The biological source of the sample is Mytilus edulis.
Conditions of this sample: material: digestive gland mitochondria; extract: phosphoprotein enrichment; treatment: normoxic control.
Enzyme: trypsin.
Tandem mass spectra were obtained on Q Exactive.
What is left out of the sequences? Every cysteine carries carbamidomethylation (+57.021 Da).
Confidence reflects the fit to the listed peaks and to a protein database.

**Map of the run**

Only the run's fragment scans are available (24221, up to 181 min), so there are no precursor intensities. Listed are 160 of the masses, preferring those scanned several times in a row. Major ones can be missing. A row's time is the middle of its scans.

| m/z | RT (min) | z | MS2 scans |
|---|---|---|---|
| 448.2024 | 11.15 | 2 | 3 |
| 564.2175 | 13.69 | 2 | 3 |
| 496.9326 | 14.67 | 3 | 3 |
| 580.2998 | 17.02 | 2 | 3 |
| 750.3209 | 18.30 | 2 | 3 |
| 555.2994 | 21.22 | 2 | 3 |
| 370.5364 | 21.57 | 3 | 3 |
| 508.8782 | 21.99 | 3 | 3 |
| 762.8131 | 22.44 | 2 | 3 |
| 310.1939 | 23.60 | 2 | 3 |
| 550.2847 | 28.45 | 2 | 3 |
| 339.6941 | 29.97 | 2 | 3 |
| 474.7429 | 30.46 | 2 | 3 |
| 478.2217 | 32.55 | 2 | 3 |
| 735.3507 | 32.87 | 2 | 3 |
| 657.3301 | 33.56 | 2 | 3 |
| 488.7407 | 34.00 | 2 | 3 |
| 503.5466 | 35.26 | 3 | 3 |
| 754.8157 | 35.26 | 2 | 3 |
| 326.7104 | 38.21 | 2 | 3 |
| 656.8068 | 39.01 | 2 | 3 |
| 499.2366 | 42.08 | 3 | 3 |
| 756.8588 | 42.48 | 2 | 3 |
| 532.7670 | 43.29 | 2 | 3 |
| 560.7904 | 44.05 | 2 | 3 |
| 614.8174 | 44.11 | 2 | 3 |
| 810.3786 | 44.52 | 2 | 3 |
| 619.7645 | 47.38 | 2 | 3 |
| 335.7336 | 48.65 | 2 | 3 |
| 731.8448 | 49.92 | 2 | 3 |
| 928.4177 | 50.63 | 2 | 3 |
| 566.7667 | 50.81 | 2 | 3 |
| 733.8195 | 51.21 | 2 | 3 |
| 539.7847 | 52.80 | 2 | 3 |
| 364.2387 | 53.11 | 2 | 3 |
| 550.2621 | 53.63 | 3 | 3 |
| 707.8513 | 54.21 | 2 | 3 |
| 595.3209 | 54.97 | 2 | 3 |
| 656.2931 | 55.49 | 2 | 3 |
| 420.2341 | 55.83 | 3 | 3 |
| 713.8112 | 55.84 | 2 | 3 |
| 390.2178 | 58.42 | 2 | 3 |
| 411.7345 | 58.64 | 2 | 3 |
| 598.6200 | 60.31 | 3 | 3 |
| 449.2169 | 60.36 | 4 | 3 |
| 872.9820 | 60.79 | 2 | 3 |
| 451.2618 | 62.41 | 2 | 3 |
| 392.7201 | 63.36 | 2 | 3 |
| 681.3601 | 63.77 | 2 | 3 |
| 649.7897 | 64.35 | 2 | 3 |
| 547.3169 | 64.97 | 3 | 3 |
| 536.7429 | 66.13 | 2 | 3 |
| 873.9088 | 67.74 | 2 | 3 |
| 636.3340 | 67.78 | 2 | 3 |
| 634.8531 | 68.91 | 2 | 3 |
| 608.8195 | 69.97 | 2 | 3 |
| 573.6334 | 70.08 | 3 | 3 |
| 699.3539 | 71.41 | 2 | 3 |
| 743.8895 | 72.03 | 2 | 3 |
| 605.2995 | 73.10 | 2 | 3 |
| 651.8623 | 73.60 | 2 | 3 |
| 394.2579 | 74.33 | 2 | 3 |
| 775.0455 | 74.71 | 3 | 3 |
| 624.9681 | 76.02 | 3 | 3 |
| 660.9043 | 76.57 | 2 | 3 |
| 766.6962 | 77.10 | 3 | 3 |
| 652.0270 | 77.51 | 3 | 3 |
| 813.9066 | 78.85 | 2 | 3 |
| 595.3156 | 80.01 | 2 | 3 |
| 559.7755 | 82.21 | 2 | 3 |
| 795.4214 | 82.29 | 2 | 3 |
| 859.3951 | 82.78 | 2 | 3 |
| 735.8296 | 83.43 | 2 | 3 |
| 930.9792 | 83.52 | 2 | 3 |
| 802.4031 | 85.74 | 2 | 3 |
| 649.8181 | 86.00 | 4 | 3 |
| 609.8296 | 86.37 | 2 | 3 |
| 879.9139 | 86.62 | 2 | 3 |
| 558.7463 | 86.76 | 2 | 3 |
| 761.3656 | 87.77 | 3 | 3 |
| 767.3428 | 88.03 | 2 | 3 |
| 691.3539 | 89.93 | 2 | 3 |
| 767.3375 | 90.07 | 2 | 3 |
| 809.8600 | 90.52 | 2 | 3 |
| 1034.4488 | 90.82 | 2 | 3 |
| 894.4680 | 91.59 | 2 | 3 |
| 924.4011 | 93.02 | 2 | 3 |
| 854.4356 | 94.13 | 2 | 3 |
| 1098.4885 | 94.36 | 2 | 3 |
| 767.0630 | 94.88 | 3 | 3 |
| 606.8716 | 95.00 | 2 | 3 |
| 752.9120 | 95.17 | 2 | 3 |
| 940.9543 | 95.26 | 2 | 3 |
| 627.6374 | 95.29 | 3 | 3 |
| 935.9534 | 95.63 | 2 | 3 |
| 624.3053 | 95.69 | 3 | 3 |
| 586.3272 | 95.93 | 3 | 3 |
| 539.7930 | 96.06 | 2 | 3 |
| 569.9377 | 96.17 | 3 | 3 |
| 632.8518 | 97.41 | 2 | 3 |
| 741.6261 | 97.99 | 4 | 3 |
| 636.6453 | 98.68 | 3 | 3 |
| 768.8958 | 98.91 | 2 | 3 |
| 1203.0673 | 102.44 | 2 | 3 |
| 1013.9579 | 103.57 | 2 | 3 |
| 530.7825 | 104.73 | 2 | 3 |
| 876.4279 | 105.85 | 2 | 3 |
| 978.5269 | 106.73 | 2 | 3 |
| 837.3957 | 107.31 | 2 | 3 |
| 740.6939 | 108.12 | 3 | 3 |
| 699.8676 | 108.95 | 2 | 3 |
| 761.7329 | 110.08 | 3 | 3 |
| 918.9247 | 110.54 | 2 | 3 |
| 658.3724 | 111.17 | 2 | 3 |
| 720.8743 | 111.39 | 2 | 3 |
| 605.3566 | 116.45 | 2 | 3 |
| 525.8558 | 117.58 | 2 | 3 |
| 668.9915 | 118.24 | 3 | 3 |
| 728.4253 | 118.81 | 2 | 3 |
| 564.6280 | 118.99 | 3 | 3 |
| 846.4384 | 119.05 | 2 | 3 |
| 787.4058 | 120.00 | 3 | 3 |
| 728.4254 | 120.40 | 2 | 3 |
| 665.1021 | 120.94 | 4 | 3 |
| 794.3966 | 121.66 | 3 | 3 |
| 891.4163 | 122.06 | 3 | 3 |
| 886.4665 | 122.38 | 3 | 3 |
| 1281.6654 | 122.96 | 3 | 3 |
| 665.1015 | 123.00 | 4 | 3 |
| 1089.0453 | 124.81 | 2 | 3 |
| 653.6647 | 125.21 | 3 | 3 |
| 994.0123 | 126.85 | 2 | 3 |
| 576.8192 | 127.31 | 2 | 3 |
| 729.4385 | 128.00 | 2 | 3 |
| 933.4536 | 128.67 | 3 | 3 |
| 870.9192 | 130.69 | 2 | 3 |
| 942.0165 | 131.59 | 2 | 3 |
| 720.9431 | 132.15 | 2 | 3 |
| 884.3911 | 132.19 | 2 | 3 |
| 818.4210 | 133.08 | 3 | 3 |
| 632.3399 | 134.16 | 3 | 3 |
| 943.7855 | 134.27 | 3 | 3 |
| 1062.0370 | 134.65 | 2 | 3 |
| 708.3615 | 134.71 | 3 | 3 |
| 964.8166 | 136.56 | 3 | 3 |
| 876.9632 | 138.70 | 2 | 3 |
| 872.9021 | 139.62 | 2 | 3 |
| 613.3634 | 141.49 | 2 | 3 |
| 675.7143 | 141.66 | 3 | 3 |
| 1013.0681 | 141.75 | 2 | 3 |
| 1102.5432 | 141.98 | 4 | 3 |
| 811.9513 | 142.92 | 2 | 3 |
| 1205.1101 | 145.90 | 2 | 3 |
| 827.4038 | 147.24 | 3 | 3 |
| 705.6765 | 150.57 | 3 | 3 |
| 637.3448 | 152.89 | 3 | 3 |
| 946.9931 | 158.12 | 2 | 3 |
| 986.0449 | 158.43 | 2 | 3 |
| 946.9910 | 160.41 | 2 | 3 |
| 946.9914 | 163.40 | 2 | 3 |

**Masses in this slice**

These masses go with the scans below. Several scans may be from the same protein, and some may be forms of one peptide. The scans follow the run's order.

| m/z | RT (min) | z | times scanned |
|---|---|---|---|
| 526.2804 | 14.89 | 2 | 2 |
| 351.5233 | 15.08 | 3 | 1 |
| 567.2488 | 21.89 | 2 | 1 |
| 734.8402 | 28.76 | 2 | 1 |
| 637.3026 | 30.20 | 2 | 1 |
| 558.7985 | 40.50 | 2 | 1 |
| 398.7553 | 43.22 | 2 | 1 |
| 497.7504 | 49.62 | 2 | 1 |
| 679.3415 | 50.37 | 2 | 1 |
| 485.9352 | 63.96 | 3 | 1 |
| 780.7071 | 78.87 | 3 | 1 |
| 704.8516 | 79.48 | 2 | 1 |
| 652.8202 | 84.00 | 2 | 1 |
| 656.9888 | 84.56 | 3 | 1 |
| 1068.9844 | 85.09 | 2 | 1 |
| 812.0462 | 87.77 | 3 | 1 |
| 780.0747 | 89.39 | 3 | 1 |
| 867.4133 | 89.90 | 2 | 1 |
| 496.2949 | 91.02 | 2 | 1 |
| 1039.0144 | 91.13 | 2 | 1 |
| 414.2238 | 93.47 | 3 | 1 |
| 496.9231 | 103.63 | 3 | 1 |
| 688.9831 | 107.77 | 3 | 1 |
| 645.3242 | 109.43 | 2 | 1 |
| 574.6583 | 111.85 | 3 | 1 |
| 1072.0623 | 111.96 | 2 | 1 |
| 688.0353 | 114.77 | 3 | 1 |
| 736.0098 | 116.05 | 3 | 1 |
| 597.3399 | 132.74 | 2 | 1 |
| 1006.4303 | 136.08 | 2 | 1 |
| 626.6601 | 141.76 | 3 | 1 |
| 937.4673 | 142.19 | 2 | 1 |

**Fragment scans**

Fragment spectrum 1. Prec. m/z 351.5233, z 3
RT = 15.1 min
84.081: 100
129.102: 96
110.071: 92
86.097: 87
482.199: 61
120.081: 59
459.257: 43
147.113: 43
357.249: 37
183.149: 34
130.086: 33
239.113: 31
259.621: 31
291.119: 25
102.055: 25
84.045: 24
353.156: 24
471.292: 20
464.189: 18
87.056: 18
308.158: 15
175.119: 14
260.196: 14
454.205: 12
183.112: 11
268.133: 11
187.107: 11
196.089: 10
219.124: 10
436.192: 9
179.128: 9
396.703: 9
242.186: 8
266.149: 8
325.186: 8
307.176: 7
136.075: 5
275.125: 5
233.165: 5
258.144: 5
Assignments:
ion	m/z
y1 +K	147.113
y2 +I	260.196
y3 +P	357.249
y3^2+	179.128
y4 +N	471.292
b2 +HT	239.113
b3 +N	353.156
b4 +E	482.199
y1-H2O	129.102
y1-NH3	130.086
y2-H2O	242.186
b4-H2O	464.189
a4	454.205
internal-NPI	325.186
Imm-E-H2O	84.045
Imm-K-NH3	84.081
Imm-L/I	86.097
Imm-N	87.056
Imm-E	102.055
Imm-H	110.071
Best candidate: HTNEVNPIK isolated at M+1
Confidence in the match: near certain, 99%
Protein: VWFA domain-containing protein (MEDL_41568, A0A8S3T3Z8)

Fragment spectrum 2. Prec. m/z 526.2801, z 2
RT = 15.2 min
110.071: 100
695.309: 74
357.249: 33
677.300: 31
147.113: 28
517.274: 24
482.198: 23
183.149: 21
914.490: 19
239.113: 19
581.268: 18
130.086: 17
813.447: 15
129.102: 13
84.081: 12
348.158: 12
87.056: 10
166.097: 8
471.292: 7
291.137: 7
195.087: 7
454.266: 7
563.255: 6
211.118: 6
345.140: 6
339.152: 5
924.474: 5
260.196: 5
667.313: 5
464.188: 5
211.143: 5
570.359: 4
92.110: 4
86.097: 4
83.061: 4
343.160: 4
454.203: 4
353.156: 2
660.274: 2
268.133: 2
Assignments:
ion	m/z
y1 +K	147.113
y2 +I	260.196
y3 +P	357.249
y4 +N	471.292
y5 +V	570.359
y7 +NE	813.447
y8 +T	914.490
b2 +HT	239.113
b3 +N	353.156
b4 +E	482.198
b5 +V	581.268
b5^2+	291.137
b6 +N	695.309
b6^2+	348.158
y1-H2O	129.102
y1-NH3	130.086
y4-NH3	454.266
b4-H2O	464.188
b5-H2O	563.255
b6-H2O	677.300
b6-H2O^2+	339.152
a2	211.118
a4	454.203
a6	667.313
prec-H2O^2+	517.274
internal-PI-CO	183.149
internal-PI	211.143
internal-NEV	343.160
internal-TNE	345.140
Imm-K-NH3	84.081
Imm-L/I	86.097
Imm-N	87.056
Imm-H	110.071
Best candidate: HTNEVNPIK
Confidence in the match: near certain, 99%
Protein: VWFA domain-containing protein (MEDL_41568, A0A8S3T3Z8)

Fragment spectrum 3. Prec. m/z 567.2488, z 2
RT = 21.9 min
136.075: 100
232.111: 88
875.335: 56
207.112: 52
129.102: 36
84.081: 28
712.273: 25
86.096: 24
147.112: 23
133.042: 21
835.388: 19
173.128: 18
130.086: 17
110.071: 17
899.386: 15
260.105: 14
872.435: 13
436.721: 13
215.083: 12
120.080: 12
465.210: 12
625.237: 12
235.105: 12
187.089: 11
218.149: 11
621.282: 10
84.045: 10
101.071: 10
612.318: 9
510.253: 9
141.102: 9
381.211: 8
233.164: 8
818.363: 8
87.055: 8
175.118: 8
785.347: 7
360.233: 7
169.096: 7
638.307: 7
Assignments:
ion	m/z
y1 +K	147.112
y2 +A	218.149
y3 +Y	381.211
y4 +E	510.253
y5 +Q	638.307
y6 +M[+15.9949]	785.347
y7 +N	899.386
b2 +AY	235.105
y1-H2O	129.102
y1-NH3	130.086
y5-NH3	621.282
y7-CH4SO	835.388
a2	207.112
Imm-E-H2O	84.045
Imm-K-NH3	84.081
Imm-N	87.055
Imm-Q	101.071
Imm-Y	136.075
Best candidate: AYNM[+15.9949]QEYAK
Confidence in the match: near certain, 99%
Protein: AASS (MEDL_1587, A0A8S3PRE3)

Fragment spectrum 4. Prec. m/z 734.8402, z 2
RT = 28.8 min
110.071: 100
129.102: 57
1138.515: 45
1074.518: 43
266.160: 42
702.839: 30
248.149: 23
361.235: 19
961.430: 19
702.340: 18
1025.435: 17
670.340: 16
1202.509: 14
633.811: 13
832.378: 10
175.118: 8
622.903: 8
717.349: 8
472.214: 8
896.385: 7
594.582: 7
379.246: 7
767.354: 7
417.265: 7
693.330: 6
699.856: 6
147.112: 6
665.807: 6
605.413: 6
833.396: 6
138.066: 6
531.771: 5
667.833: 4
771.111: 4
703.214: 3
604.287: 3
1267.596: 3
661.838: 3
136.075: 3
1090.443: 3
Assignments: no ion series assigned
Best candidate: unassigned

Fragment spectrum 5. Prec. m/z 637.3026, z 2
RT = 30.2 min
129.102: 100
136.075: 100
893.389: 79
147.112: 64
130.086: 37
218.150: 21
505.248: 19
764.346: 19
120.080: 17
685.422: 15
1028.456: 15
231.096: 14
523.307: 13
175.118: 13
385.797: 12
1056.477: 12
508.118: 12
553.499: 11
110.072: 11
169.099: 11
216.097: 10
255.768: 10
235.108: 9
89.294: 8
Assignments:
ion	m/z
y1 +K	147.112
y2 +A	218.150
b4	505.248
b6 +MQ	764.346
b7 +E	893.389
y1-H2O	129.102
y1-NH3	130.086
y8-H2O	1028.456
internal-AY	235.108
Imm-Y	136.075
Best candidate: RAYNMQEYAK
Confidence in the match: near certain, 99%
Protein: AASS (MEDL_1587, A0A8S3PRE3)

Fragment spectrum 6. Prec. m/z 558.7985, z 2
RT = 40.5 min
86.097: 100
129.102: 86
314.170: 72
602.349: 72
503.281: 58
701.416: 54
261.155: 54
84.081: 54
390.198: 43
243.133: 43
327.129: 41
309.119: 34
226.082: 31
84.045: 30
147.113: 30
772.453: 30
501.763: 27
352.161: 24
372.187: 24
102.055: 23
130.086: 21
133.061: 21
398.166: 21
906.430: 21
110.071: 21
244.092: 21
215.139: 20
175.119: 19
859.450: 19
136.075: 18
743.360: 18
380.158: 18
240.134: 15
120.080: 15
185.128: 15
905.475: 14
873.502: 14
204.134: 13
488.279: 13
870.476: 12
Assignments:
ion	m/z
y1 +K	147.113
y2 +G	204.134
y3 +G	261.155
y4 +E	390.198
y5 +I	503.281
y6 +V	602.349
y7 +V	701.416
y8 +A	772.453
y9 +T	873.502
b2 +EN	244.092
y1-H2O	129.102
y1-NH3	130.086
y4-H2O	372.187
b2-H2O	226.082
b3-H2O	327.129
b4-H2O	398.166
a1	102.055
internal-IE-CO	215.139
internal-IE	243.133
Imm-E-H2O	84.045
Imm-K-NH3	84.081
Imm-L/I	86.097
Best candidate: ENTAVVIEGGK
Confidence in the match: near certain, 99%
Protein: Uncharacterized protein (MEDL_66668, A0A8S3VEZ7)

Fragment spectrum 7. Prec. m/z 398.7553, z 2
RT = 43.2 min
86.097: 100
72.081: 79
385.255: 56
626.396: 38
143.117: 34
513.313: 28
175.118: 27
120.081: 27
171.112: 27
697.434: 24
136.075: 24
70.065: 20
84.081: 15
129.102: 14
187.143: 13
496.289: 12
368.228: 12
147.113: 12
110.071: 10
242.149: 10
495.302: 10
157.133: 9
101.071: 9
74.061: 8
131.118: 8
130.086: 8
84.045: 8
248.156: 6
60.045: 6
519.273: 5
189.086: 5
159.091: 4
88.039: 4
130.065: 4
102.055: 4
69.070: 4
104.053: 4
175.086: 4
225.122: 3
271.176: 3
Assignments:
ion	m/z
y1 +R	175.118
y3 +PL	385.255
y4 +Q	513.313
y5 +I	626.396
y6 +A	697.434
b2 +VA	171.112
y2-NH3	271.176
y3-NH3	368.228
y4-H2O	495.302
y4-NH3	496.289
a2	143.117
internal-IQ	242.149
Imm-P	70.065
Imm-V	72.081
Imm-Q-NH3	84.045
Imm-L/I	86.097
Imm-Q	101.071
Best candidate: VAIQPLR
Confidence in the match: near certain, 99%
Protein: Phosphoinositide phospholipase C (MEDL_67255, A0A8S3VD46)

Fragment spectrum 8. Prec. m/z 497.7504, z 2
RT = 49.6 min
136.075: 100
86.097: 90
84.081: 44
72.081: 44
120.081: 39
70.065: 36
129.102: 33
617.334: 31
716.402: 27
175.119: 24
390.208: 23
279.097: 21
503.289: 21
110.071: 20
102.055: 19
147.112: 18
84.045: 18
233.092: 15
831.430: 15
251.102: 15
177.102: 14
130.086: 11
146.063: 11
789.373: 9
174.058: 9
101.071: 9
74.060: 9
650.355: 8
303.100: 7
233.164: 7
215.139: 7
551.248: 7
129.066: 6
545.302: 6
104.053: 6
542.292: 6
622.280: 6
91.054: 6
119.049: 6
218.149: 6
Assignments:
ion	m/z
y1 +R	175.119
y3 +SQ	390.208
y4 +I	503.289
y5 +N	617.334
y6 +V	716.402
y7 +D	831.430
b2 +YD	279.097
a2	251.102
Imm-V	72.081
Imm-Q-NH3	84.045
Imm-L/I	86.097
Imm-Q	101.071
Imm-Y	136.075
Best candidate: YDVNISQR
Confidence in the match: near certain, 99%
Protein: SEC23-interacting protein,Phospholipase DDHD2 (MEDL_67739, A0A8S3VJI1)

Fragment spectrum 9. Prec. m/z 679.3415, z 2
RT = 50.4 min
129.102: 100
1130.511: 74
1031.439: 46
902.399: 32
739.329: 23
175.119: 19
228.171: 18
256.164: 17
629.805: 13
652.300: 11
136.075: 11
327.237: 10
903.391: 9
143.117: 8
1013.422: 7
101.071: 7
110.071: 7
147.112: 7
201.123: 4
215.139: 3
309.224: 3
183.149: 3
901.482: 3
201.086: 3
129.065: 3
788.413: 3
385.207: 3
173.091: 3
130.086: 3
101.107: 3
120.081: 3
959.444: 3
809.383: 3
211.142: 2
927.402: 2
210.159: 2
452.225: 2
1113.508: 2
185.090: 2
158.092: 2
Assignments:
ion	m/z
y1 +R	175.119
y6	652.300
y7 +S	739.329
y8 +Y	902.399
y9 +E	1031.439
y10 +V	1130.511
y11^2+ +K	629.805
b2 +VK	228.171
b3 +V	327.237
y1-NH3	158.092
y9-H2O	1013.422
b2-H2O	210.159
b2-NH3	211.142
b3-H2O	309.224
Imm-K	101.107
Imm-F	120.081
Imm-Y	136.075
Best candidate: VKVEYSGFSGER
Confidence in the match: near certain, 99%
Protein: VWFA domain-containing protein (MEDL_41568, A0A8S3T3Z8)

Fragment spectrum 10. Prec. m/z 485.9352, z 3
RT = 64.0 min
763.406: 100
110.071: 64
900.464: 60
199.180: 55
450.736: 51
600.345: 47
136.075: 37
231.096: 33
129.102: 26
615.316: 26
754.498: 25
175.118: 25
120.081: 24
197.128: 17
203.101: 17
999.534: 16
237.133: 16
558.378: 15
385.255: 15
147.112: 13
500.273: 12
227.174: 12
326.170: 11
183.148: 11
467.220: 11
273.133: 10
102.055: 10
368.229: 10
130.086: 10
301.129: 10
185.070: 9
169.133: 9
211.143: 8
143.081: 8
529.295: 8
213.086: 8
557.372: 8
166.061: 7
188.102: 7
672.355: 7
Assignments:
ion	m/z
y1 +R	175.118
y3 +PL	385.255
y5 +NT	600.345
y6 +Y	763.406
y7 +H	900.464
y7^2+	450.736
y8 +V	999.534
y8^2+	500.273
y10^2+ +TE	615.316
b2 +IL	227.174
y3-NH3	368.229
a2	199.180
internal-PL-CO	183.148
internal-TE-CO	203.101
internal-PL	211.143
internal-TE-H2O	213.086
internal-TE	231.096
internal-VH	237.133
internal-HY-CO	273.133
internal-HY	301.129
internal-TEVH	467.220
Imm-E	102.055
Imm-H	110.071
Imm-Y	136.075
Best candidate: ILTEVHYNTPLR
Confidence in the match: near certain, 99%
Protein: NADH dehydrogenase [ubiquinone] 1 alpha subcomplex subunit 11 (MEDL_8582, A0A8S3QDK7)

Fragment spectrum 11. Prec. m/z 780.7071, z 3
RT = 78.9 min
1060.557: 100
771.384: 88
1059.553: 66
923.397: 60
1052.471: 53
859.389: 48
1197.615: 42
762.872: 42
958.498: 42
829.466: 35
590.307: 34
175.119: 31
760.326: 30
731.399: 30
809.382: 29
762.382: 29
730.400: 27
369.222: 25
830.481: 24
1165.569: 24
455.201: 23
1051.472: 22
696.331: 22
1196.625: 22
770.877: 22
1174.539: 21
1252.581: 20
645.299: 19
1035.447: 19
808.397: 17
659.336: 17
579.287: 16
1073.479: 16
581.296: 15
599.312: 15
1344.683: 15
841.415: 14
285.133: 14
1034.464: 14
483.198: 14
Assignments: no ion series assigned
Best candidate: no peptide assigned

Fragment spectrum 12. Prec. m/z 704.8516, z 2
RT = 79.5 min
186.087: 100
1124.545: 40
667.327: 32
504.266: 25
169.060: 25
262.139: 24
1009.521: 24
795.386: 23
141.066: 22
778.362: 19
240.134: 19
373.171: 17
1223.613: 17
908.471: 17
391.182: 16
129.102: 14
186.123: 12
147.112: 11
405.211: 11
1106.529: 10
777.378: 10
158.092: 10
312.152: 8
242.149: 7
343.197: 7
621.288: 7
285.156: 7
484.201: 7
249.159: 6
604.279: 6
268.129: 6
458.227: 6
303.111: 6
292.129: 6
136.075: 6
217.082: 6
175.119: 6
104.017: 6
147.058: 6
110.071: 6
Assignments:
ion	m/z
y1 +K	147.112
y2 +D	262.139
y3 +E	391.182
y4 +L	504.266
y5 +Y	667.327
y6 +Q	795.386
y7 +I	908.471
y8 +T	1009.521
y9 +D	1124.545
y10 +V	1223.613
b2 +AN	186.087
b3 +V	285.156
y1-H2O	129.102
y3-H2O	373.171
y6-H2O	777.378
y6-NH3	778.362
y9-H2O	1106.529
b2-NH3	169.060
b3-NH3	268.129
b5-NH3	484.201
a2	158.092
internal-DT	217.082
internal-IQ	242.149
internal-QY	292.129
internal-TIQ	343.197
internal-IQY	405.211
internal-DTIQ	458.227
Imm-Y	136.075
Best candidate: ANVDTIQYLEDK
Confidence in the match: near certain, 99%
Protein: Uncharacterized protein (MEDL_55663, A0A8S3UJC4)

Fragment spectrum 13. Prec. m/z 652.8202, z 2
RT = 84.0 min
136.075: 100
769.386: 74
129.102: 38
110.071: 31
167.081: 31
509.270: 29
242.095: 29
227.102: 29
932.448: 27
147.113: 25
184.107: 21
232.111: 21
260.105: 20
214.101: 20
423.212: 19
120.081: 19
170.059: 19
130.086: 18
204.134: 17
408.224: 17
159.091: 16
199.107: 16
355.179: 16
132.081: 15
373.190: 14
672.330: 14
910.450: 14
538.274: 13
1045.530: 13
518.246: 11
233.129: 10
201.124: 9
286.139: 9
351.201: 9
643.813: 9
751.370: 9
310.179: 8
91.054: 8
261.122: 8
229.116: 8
Assignments: no ion series assigned
Best candidate: unknown

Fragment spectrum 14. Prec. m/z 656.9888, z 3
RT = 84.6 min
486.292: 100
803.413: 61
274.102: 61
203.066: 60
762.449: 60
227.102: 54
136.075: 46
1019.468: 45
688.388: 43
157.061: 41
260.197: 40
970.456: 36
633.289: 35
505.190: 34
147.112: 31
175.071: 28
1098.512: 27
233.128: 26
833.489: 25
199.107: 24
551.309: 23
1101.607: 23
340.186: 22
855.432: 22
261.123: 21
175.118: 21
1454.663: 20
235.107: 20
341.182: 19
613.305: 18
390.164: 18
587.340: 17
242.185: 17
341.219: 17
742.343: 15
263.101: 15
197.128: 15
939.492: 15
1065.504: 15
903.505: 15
Assignments:
ion	m/z
y1 +K	147.112
y2 +I	260.197
y4 +PE	486.292
y5 +T	587.340
y6 +T	688.388
y7 +D	803.413
y9 +DF	1065.504
y12 +PYE	1454.663
b2 +SD	203.066
b3 +A	274.102
b9	1019.468
y2-H2O	242.185
a2	175.071
internal-TP	199.107
internal-PE	227.102
internal-PY-CO	233.128
internal-DF-CO	235.107
internal-PY	261.123
internal-DF	263.101
internal-PEI	340.186
internal-PYE	390.164
internal-PYED	505.190
Imm-Y	136.075
Best candidate: SDAIKPYEDFDTTPEIK
Confidence in the match: near certain, 99%
Protein: AASS (MEDL_1587, A0A8S3PRE3)

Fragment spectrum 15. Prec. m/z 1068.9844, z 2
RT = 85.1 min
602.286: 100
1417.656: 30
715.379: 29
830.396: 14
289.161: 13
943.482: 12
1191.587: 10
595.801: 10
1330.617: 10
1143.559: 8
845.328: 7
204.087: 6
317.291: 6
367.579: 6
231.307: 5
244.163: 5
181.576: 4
Assignments:
ion	m/z
y3 +GGR	289.161
y6 +PTD	602.286
y8 +DI	830.396
y9 +I	943.482
y13	1330.617
y14 +S	1417.656
Best candidate: LEEAYNSGNDTIDIPTDGGR
Confidence in the match: very likely, 90%
Protein: SEC23-interacting protein,Phospholipase DDHD2 (MEDL_67739, A0A8S3VJI1)

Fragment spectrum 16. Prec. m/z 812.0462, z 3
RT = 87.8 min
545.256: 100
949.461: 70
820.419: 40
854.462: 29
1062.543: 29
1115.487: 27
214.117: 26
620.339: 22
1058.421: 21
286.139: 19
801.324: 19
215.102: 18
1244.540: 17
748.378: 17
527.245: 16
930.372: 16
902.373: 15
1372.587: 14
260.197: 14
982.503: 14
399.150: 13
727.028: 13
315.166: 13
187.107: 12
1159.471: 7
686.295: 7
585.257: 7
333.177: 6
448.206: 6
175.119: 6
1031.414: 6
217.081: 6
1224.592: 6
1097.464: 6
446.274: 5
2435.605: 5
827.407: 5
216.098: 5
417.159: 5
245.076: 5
Assignments:
ion	m/z
y2 +LK	260.197
y3 +W	446.274
y5 +SS	620.339
y7 +AE	820.419
y8 +E	949.461
y9 +I	1062.543
b2 +VN	214.117
b3 +T	315.166
b10	1115.487
b11 +E	1244.540
b12 +Q	1372.587
b10-H2O	1097.464
internal-NT	216.098
internal-DT	217.081
internal-DE	245.076
internal-EAES	417.159
internal-PKDEDT	686.295
Best candidate: VNTPKDEDTDEQIEAESSWLK
Confidence in the match: near certain, 99%
Protein: VWFA domain-containing protein (MEDL_41568, A0A8S3T3Z8)

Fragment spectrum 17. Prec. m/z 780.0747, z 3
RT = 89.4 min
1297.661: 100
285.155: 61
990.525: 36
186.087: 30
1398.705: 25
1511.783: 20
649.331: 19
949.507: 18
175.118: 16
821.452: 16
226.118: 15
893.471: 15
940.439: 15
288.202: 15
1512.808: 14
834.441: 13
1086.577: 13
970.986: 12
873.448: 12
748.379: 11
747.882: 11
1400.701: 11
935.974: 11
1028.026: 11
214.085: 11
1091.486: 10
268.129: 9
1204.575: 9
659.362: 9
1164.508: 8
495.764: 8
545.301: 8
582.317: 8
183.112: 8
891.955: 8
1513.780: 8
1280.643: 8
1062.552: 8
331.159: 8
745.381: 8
Assignments:
ion	m/z
y1 +R	175.118
y2 +L	288.202
y4 +QE	545.301
y6 +YI	821.452
y7 +Q	949.507
y8 +H	1086.577
y10 +PN	1297.661
y10^2+	649.331
y11 +T	1398.705
y12 +L	1511.783
y14^2+ +GV	834.441
y15^2+ +N[+0.9840]	891.955
y17^2+ +AS	970.986
b2 +NA	186.087
b3 +V	285.155
y10-NH3	1280.643
y12-NH3^2+	747.882
b3-NH3	268.129
y12-NH3^2+ isotope	748.379
Best candidate: NAVIASN[+0.9840]GVLTPNHQYIQELR
Confidence in the match: near certain, 98%
Protein: AASS (MEDL_1587, A0A8S3PRE3)

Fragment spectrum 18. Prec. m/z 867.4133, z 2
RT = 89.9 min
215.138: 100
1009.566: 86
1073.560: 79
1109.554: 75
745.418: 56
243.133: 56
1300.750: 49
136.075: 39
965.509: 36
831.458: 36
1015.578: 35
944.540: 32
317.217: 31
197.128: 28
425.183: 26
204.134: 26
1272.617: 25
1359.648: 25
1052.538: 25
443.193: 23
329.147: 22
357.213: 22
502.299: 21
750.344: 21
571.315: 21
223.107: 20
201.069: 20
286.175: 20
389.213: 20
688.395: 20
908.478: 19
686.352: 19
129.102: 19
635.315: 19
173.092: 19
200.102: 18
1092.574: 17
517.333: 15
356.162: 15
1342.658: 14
Assignments:
ion	m/z
y2 +GK	204.134
y3 +L	317.217
y5 +SL	517.333
y7 +GN	688.395
y8 +G	745.418
y9 +Y	908.478
y10 +G	965.509
y11 +S	1052.538
y12 +G	1109.554
y13 +Y	1272.617
y14 +S	1359.648
b2 +EI	243.133
y1-H2O	129.102
b3-H2O	356.162
b4-H2O	443.193
a2	215.138
Imm-Y	136.075
Best candidate: EIMSYGSGYGGNSLLGK isolated at M+1
Confidence in the match: very likely, 90%
Protein: phosphoenolpyruvate carboxykinase (GTP) (MEDL_62370, A0A8S3UYT5)

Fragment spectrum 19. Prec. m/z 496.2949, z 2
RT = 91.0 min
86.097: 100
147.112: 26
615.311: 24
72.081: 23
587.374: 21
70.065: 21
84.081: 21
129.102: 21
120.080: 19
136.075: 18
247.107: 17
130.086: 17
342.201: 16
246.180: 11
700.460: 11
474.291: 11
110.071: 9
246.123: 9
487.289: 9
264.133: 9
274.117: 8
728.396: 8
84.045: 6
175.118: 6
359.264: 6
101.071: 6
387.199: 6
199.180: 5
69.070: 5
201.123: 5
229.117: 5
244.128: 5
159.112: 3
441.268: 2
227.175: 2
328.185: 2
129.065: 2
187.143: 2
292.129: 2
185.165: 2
Assignments:
ion	m/z
y1 +K	147.112
y2 +V	246.180
y3 +I	359.264
y4 +D	474.291
y5 +L	587.374
y6 +I	700.460
b2 +QY	292.129
y1-H2O	129.102
y1-NH3	130.086
b2-H2O	274.117
b3-H2O	387.199
b5-H2O	615.311
b6-H2O	728.396
a1	101.071
a2	264.133
prec-H2O^2+	487.289
internal-IL-CO	199.180
internal-LD-CO	201.123
internal-IL	227.175
internal-LD	229.117
internal-DIV	328.185
internal-ILD	342.201
internal-LDIV	441.268
Imm-V	72.081
Imm-Q-NH3	84.045
Imm-K-NH3	84.081
Imm-L/I	86.097
Imm-Y	136.075
Best candidate: QYILDIVK
Confidence in the match: near certain, 99%
Protein: T-complex protein 1 subunit delta (MEDL_32612, A0A8S3SBG8)

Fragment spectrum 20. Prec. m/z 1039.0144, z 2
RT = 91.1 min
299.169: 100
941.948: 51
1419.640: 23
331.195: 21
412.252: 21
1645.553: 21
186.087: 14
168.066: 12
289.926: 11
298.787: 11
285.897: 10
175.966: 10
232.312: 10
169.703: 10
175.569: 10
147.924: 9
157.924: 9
Assignments:
ion	m/z
y3 +PSK	331.195
b2 +NA	186.087
b3 +I	299.169
b4 +I	412.252
Best candidate: NAIIVFSDGEVNAGTQEPSK isolated at M+1
Confidence in the match: long shot, 25%
Could also be: NAIIVFSDGEVN[+0.9840]AGTQEPSK, long shot, 25%; NAIIVFSDGEVNAGTQ[+0.9840]EPSK, long shot, 10%
Protein: VWFA domain-containing protein (MEDL_41568, A0A8S3T3Z8), if the peptide is right

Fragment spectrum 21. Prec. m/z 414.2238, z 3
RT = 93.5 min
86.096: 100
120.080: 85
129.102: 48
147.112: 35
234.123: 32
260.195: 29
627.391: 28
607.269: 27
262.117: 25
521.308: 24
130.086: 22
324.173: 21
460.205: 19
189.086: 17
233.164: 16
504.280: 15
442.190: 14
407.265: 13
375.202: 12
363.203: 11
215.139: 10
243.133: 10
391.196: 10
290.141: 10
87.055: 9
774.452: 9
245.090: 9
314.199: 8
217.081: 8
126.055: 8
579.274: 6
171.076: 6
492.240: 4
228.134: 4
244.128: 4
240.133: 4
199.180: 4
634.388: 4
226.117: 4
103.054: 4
Assignments:
ion	m/z
y1 +K	147.112
y2 +I	260.195
y3 +F	407.265
y4 +N	521.308
y5 +L	634.388
b2 +SE	217.081
b4 +KD	460.205
b5 +F	607.269
y1-H2O	129.102
y1-NH3	130.086
y4-NH3	504.280
b4-H2O	442.190
a2	189.086
a5	579.274
internal-LN	228.134
internal-NF-CO	234.123
internal-KD	244.128
internal-NF	262.117
internal-FLN	375.202
internal-KDF	391.196
Imm-L/I	86.096
Imm-N	87.055
Imm-F	120.080
Best candidate: SEKDFLNFIK
Confidence in the match: near certain, 99%
Protein: PDIA5 (MEDL_67591, A0A8S3VMF0)

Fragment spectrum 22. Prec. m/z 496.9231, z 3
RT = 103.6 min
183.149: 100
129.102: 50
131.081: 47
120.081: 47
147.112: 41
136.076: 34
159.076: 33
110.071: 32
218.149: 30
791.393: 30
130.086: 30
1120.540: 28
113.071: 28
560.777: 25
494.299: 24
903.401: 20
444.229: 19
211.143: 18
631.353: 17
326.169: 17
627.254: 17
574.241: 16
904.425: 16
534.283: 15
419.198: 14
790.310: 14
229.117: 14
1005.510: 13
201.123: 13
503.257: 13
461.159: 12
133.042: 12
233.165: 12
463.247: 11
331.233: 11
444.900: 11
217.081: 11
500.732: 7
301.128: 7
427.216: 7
Assignments:
ion	m/z
y1 +K	147.112
y2 +A	218.149
y3 +L	331.233
y4 +Y	494.299
y5 +H	631.353
y6 +C	791.393
y8 +TL	1005.510
y8^2+	503.257
y9 +D	1120.540
y9^2+	560.777
b2 +GT	159.076
y1-H2O	129.102
y1-NH3	130.086
y2-NH3	201.123
y7-NH3^2+	444.229
a2	131.081
internal-PI-CO	183.149
internal-PI	211.143
internal-DT	217.081
internal-ID	229.117
internal-HY	301.128
internal-PID	326.169
internal-TPID	427.216
internal-CHY	461.159
internal-LCHY	574.241
Imm-H	110.071
Imm-C(cam)	133.042
Imm-Y	136.076
Best candidate: GTPIDTLCHYLAK
Confidence in the match: near certain, 99%
Protein: AASS (MEDL_1587, A0A8S3PRE3)

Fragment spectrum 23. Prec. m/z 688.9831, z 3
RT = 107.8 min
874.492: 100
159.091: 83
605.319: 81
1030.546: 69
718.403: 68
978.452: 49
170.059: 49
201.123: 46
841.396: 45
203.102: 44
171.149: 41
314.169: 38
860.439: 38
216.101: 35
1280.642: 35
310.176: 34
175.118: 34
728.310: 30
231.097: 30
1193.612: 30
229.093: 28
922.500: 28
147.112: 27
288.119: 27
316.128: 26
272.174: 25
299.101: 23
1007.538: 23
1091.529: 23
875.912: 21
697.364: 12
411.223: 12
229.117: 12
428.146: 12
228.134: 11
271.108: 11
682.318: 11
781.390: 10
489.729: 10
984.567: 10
Assignments:
ion	m/z
y1 +K	147.112
y2 +Y	310.176
y3 +T	411.223
y6 +SDD	728.310
y7 +L	841.396
y8 +H	978.452
y8^2+	489.729
y9 +L	1091.529
b2 +WE	316.128
Imm-W	159.091
Best candidate: WEEVESDVLHLSDDTYK
Confidence in the match: near certain, 99%
Protein: PDIA5 (MEDL_67591, A0A8S3VMF0)

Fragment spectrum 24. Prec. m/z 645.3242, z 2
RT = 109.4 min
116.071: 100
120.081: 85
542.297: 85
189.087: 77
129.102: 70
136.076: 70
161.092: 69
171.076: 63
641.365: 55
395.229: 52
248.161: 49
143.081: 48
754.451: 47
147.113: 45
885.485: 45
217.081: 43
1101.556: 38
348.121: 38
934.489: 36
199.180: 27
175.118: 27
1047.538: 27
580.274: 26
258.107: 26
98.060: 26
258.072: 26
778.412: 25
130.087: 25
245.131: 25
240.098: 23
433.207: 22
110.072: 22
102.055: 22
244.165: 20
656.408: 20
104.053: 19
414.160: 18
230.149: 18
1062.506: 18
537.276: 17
Assignments:
ion	m/z
y1 +K	147.113
y2 +T	248.161
y3 +F	395.229
y4 +F	542.297
y5 +V	641.365
y6 +L	754.451
y7 +M	885.485
y9 +SE	1101.556
b2 +ST	189.087
y1-H2O	129.102
y1-NH3	130.087
y2-H2O	230.149
b2-H2O	171.076
b3-H2O	258.107
a2	161.092
internal-SE	217.081
internal-ML	245.131
internal-SEM	348.121
Imm-E	102.055
Imm-M	104.053
Imm-F	120.081
Best candidate: STSEMLVFFTK
Confidence in the match: near certain, 99%
Protein: COL6A (MEDL_61672, A0A8S3UXN4)

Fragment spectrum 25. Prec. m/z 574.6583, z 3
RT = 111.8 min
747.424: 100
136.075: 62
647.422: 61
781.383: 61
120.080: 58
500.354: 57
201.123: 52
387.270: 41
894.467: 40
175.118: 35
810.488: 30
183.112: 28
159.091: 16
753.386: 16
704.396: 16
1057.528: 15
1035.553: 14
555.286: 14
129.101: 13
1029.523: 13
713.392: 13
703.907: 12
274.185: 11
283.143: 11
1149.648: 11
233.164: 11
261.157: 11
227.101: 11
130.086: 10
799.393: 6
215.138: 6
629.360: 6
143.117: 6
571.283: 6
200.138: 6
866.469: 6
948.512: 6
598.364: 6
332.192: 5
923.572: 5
Assignments:
ion	m/z
y1 +R	175.118
y2 +V	274.185
y3 +L	387.270
y4 +L	500.354
y5 +F	647.422
y6 +Y	810.488
y7 +I	923.572
y9 +PE	1149.648
y11^2+ +TR	703.907
y12^2+ +S	747.424
b7	799.393
b5-H2O	555.286
b7-H2O	781.383
b8-H2O	894.467
b9-H2O	1057.528
a2	201.123
internal-PE	227.101
internal-FL-CO	233.164
internal-FL	261.157
Imm-F	120.080
Imm-Y	136.075
Best candidate: EVSTRPEIYFLLVR
Confidence in the match: near certain, 99%
Protein: Phosphoinositide phospholipase C (MEDL_67255, A0A8S3VD46)

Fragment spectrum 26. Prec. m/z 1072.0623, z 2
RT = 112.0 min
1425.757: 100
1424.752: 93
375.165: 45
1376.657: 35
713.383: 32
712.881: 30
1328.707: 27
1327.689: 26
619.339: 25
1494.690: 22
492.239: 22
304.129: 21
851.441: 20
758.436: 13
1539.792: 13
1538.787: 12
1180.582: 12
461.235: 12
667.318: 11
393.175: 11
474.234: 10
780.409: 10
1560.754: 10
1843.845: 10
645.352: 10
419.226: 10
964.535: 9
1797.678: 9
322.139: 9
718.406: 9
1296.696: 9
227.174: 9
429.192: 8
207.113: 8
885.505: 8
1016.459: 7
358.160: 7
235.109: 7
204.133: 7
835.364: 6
Assignments:
ion	m/z
y5	461.235
y7 +AI	645.352
y8 +L	758.436
y13	1327.689
y14 +P	1424.752
y14^2+	712.881
y15 +N	1538.787
b2 +SF	235.109
b3 +S	322.139
b4 +A	393.175
b5 +V	492.239
b3-H2O	304.129
b4-H2O	375.165
b5-H2O	474.234
a2	207.113
internal-IL	227.174
internal-PPQACI	667.318
y14^2+ isotope	713.383
y14 isotope	1425.757
y15 isotope	1539.792
Best candidate: SFSAVINPPQACILAIGGAEK
Confidence in the match: near certain, 99%
Protein: DLAT (MEDL_46660, A0A8S3TYU9)

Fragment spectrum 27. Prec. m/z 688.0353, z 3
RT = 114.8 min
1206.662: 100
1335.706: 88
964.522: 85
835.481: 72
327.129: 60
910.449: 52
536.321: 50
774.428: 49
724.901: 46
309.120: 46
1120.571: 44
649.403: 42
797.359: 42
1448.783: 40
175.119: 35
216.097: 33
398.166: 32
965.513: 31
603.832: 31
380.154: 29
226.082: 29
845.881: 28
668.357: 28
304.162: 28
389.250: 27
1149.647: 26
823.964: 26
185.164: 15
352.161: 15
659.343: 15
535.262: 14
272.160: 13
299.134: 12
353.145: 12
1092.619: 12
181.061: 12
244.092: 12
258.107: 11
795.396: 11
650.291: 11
Against scan 6, this peptide measures about 945.50 Da heavier. Recurring here: scan 6's b2. Shifted by that mass: scan 6's y1 to 1092.619 (y8 here), y2 to 1149.647 (y9 here), y3 to 1206.662 (y10 here), y4 to 1335.706 (y11 here), y5 to 1448.783 (y12 here).
Assignments:
ion	m/z
y1 +R	175.119
y3 +LT	389.250
y4 +F	536.321
y5 +L	649.403
y6 +W	835.481
y7 +E	964.522
y8 +K	1092.619
y9 +G	1149.647
y10 +G	1206.662
y10^2+	603.832
y11 +E	1335.706
y11^2+	668.357
y12 +I	1448.783
y12^2+	724.901
y13^2+ +V	774.428
y14^2+ +V	823.964
b2 +EN	244.092
y11-H2O^2+	659.343
b2-H2O	226.082
b3-H2O	327.129
b4-H2O	398.166
a2	216.097
internal-TAV	272.160
Best candidate: ENTAVVIEGGKEWLFLTR
Confidence in the match: near certain, 99%
Protein: Uncharacterized protein (MEDL_66668, A0A8S3VEZ7)

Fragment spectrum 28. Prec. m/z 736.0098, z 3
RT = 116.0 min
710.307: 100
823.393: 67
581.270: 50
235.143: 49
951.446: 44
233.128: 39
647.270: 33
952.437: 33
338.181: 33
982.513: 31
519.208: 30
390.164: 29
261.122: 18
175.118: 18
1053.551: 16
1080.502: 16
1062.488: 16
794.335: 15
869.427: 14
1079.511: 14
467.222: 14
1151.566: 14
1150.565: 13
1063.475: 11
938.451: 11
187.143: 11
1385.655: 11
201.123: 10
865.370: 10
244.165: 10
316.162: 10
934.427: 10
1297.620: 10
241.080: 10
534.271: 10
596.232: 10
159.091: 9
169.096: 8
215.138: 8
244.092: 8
Assignments:
ion	m/z
y1 +R	175.118
y2 +Y	338.181
y3 +E	467.222
y4 +N	581.270
y5 +E	710.307
y6 +I	823.393
y7 +Q	951.446
y8 +Q	1079.511
y9 +A	1150.565
y10 +F	1297.620
y7-NH3	934.427
y8-NH3	1062.488
a2	235.143
internal-PY-CO	233.128
internal-EN	244.092
internal-PY	261.122
internal-PYE	390.164
internal-PYEE	519.208
internal-PYEEQ	647.270
internal-PYEEQF	794.335
y9 isotope	1151.566
Best candidate: YVPYEEQFAQQIENEYR
Confidence in the match: near certain, 98%
Protein: SEC23-interacting protein,Phospholipase DDHD2 (MEDL_67739, A0A8S3VJI1)

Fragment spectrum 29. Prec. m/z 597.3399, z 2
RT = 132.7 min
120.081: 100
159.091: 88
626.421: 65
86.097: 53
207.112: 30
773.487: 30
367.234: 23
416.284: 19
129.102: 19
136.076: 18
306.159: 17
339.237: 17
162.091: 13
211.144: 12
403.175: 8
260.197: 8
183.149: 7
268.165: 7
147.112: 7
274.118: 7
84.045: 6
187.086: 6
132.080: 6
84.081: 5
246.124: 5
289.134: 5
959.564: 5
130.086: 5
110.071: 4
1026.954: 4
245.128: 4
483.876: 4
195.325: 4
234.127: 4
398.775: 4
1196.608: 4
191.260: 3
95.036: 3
Assignments:
ion	m/z
y1 +K	147.112
y2 +L	260.197
y4 +GV	416.284
y6 +PI	626.421
y7 +F	773.487
y8 +W	959.564
y1-H2O	129.102
y1-NH3	130.086
b3-H2O	403.175
a2	207.112
internal-PI-CO	183.149
internal-PI	211.144
internal-FP	245.128
internal-SW-CO	246.124
internal-PIG	268.165
internal-SW	274.118
internal-PIGV	367.234
Imm-K-NH3	84.081
Imm-L/I	86.097
Imm-F	120.081
Imm-W	159.091
Best candidate: FSWFPIGVLK
Confidence in the match: near certain, 99%
Protein: AASS (MEDL_1587, A0A8S3PRE3)

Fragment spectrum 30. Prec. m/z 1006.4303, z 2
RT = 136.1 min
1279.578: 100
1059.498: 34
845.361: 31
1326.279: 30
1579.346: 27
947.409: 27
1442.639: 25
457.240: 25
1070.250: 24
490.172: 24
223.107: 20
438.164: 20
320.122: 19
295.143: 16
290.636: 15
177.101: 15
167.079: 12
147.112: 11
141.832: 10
Assignments:
ion	m/z
y1 +K	147.112
y3 +YF	457.240
y7	845.361
y9 +LT	1059.498
y11 +GY	1279.578
y12 +Y	1442.639
b3 +GFD	320.122
a2	177.101
Best candidate: GFDSYYGYLTGSEDYFK
Confidence in the match: very likely, 90%
Protein: ARSB (MEDL_20038, A0A8S3RC58)

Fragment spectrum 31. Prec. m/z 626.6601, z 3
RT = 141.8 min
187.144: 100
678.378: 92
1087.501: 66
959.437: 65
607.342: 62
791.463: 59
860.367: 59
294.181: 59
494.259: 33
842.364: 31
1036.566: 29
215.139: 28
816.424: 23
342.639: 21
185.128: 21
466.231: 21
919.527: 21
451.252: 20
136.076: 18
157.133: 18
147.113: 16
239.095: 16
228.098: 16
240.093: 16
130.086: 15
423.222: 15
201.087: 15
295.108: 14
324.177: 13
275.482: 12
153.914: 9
Assignments:
ion	m/z
y1 +K	147.113
y2 +F	294.181
y3 +E	423.222
y4 +A	494.259
y5 +L	607.342
y6 +A	678.378
y7 +L	791.463
y8 +Q	919.527
b8	860.367
b9 +V	959.437
b10 +Q	1087.501
y1-NH3	130.086
b8-H2O	842.364
internal-LA-CO	157.133
internal-LA	185.128
internal-AE	201.087
Best candidate: DGTDLRDSVQLALAEFK
Confidence in the match: near certain, 99%
Protein: Phosphoinositide phospholipase C (MEDL_67255, A0A8S3VD46)

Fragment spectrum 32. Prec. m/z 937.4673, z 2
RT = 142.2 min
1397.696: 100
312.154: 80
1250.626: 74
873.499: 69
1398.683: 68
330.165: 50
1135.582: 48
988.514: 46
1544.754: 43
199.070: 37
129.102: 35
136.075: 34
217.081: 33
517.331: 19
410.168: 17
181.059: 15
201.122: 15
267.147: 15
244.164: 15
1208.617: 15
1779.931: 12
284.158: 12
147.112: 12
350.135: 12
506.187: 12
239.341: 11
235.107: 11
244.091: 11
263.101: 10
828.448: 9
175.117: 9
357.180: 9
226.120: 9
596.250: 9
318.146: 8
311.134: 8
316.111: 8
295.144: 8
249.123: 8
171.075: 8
Assignments:
ion	m/z
y1 +K	147.112
y4 +ELK	517.331
y8	873.499
y9 +D	988.514
y10 +F	1135.582
y11 +D	1250.626
y12 +F	1397.696
y13 +F	1544.754
b2 +ES	217.081
b3 +L	330.165
y1-H2O	129.102
b2-H2O	199.070
b3-H2O	312.154
internal-SL	201.122
internal-FD-CO	235.107
internal-DGA	244.091
internal-FD	263.101
internal-FF-CO	267.147
internal-FF	295.144
internal-FFD	410.168
Best candidate: ESLFFDFDGAIDELKK
Confidence in the match: near certain, 99%
Protein: VWFA domain-containing protein (MEDL_41568, A0A8S3T3Z8)

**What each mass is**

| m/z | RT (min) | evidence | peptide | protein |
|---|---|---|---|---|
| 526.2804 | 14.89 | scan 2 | HTNEVNPIK | VWFA domain-containing protein (A0A8S3T3Z8) |
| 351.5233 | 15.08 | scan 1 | HTNEVNPIK isolated at M+1 | VWFA domain-containing protein (A0A8S3T3Z8) |
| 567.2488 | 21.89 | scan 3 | AYNM[+15.9949]QEYAK | AASS (A0A8S3PRE3) |
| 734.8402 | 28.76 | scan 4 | no label | - |
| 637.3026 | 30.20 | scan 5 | RAYNMQEYAK | AASS (A0A8S3PRE3) |
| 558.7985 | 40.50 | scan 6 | ENTAVVIEGGK | Uncharacterized protein (A0A8S3VEZ7) |
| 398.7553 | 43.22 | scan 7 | VAIQPLR | Phosphoinositide phospholipase C (A0A8S3VD46) |
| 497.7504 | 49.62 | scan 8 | YDVNISQR | SEC23-interacting protein,Phospholipase DDHD2 (A0A8S3VJI1) |
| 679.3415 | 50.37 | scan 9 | VKVEYSGFSGER | VWFA domain-containing protein (A0A8S3T3Z8) |
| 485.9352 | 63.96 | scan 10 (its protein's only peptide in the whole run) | ILTEVHYNTPLR | NADH dehydrogenase [ubiquinone] 1 alpha subcomplex subunit 11 (A0A8S3QDK7) (rests on one peptide) |
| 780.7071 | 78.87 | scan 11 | no label | - |
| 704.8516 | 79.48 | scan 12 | ANVDTIQYLEDK | Uncharacterized protein (A0A8S3UJC4) |
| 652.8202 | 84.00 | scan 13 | no label | - |
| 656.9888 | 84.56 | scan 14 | SDAIKPYEDFDTTPEIK | AASS (A0A8S3PRE3) |
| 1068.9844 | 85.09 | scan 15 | LEEAYNSGNDTIDIPTDGGR | SEC23-interacting protein,Phospholipase DDHD2 (A0A8S3VJI1) |
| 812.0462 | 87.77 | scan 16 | VNTPKDEDTDEQIEAESSWLK | VWFA domain-containing protein (A0A8S3T3Z8) |
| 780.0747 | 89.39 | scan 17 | NAVIASN[+0.9840]GVLTPNHQYIQELR | AASS (A0A8S3PRE3) |
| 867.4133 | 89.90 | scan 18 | EIMSYGSGYGGNSLLGK isolated at M+1 | phosphoenolpyruvate carboxykinase (GTP) (A0A8S3UYT5) |
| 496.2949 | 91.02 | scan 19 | QYILDIVK | T-complex protein 1 subunit delta (A0A8S3SBG8) |
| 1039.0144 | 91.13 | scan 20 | NAIIVFSDGEVNAGTQEPSK isolated at M+1 (only a guess) | VWFA domain-containing protein (A0A8S3T3Z8), if the peptide is right |
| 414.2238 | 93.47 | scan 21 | SEKDFLNFIK | PDIA5 (A0A8S3VMF0) |
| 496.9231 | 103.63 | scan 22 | GTPIDTLCHYLAK | AASS (A0A8S3PRE3) |
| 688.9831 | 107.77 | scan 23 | WEEVESDVLHLSDDTYK | PDIA5 (A0A8S3VMF0) |
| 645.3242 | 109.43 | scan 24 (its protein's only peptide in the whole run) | STSEMLVFFTK | COL6A (A0A8S3UXN4) (rests on one peptide) |
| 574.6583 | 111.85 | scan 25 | EVSTRPEIYFLLVR | Phosphoinositide phospholipase C (A0A8S3VD46) |
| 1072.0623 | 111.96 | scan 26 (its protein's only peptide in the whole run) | SFSAVINPPQACILAIGGAEK | DLAT (A0A8S3TYU9) (rests on one peptide) |
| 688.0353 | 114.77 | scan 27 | ENTAVVIEGGKEWLFLTR | Uncharacterized protein (A0A8S3VEZ7) |
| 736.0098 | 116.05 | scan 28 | YVPYEEQFAQQIENEYR | SEC23-interacting protein,Phospholipase DDHD2 (A0A8S3VJI1) |
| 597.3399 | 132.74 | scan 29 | FSWFPIGVLK | AASS (A0A8S3PRE3) |
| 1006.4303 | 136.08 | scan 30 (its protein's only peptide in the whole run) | GFDSYYGYLTGSEDYFK | ARSB (A0A8S3RC58) (rests on one peptide) |
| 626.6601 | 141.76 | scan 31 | DGTDLRDSVQLALAEFK | Phosphoinositide phospholipase C (A0A8S3VD46) |
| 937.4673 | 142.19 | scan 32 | ESLFFDFDGAIDELKK | VWFA domain-containing protein (A0A8S3T3Z8) |

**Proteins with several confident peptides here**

- Scans 1, 2, 9, 16 and 32: 4 peptides of VWFA domain-containing protein (MEDL_41568, A0A8S3T3Z8). These scans cover residues 211-219, 505-516, 621-641 and 695-710 of its 717 residues. Scan 20 may belong here too.
- Scans 3, 5, 14, 17, 22 and 29: 6 peptides of AASS (MEDL_1587, A0A8S3PRE3). These scans cover residues 73-82, 438-475, 662-671 and 823-835 of its 939 residues.
- Scans 6 and 27: 2 peptides of Uncharacterized protein (MEDL_66668, A0A8S3VEZ7). These scans cover residues 63-80 of its 183 residues.
- Scans 7, 25 and 31: 3 peptides of Phosphoinositide phospholipase C (MEDL_67255, A0A8S3VD46). These scans cover residues 65-78 and 649-672 of its 981 residues.
- Scans 8, 15 and 28: 3 peptides of SEC23-interacting protein,Phospholipase DDHD2 (MEDL_67739, A0A8S3VJI1). These scans cover residues 316-343 and 373-389 of its 745 residues.
- Scans 21 and 23: 2 peptides of PDIA5 (MEDL_67591, A0A8S3VMF0). These scans cover residues 384-400 and 734-743 of its 773 residues.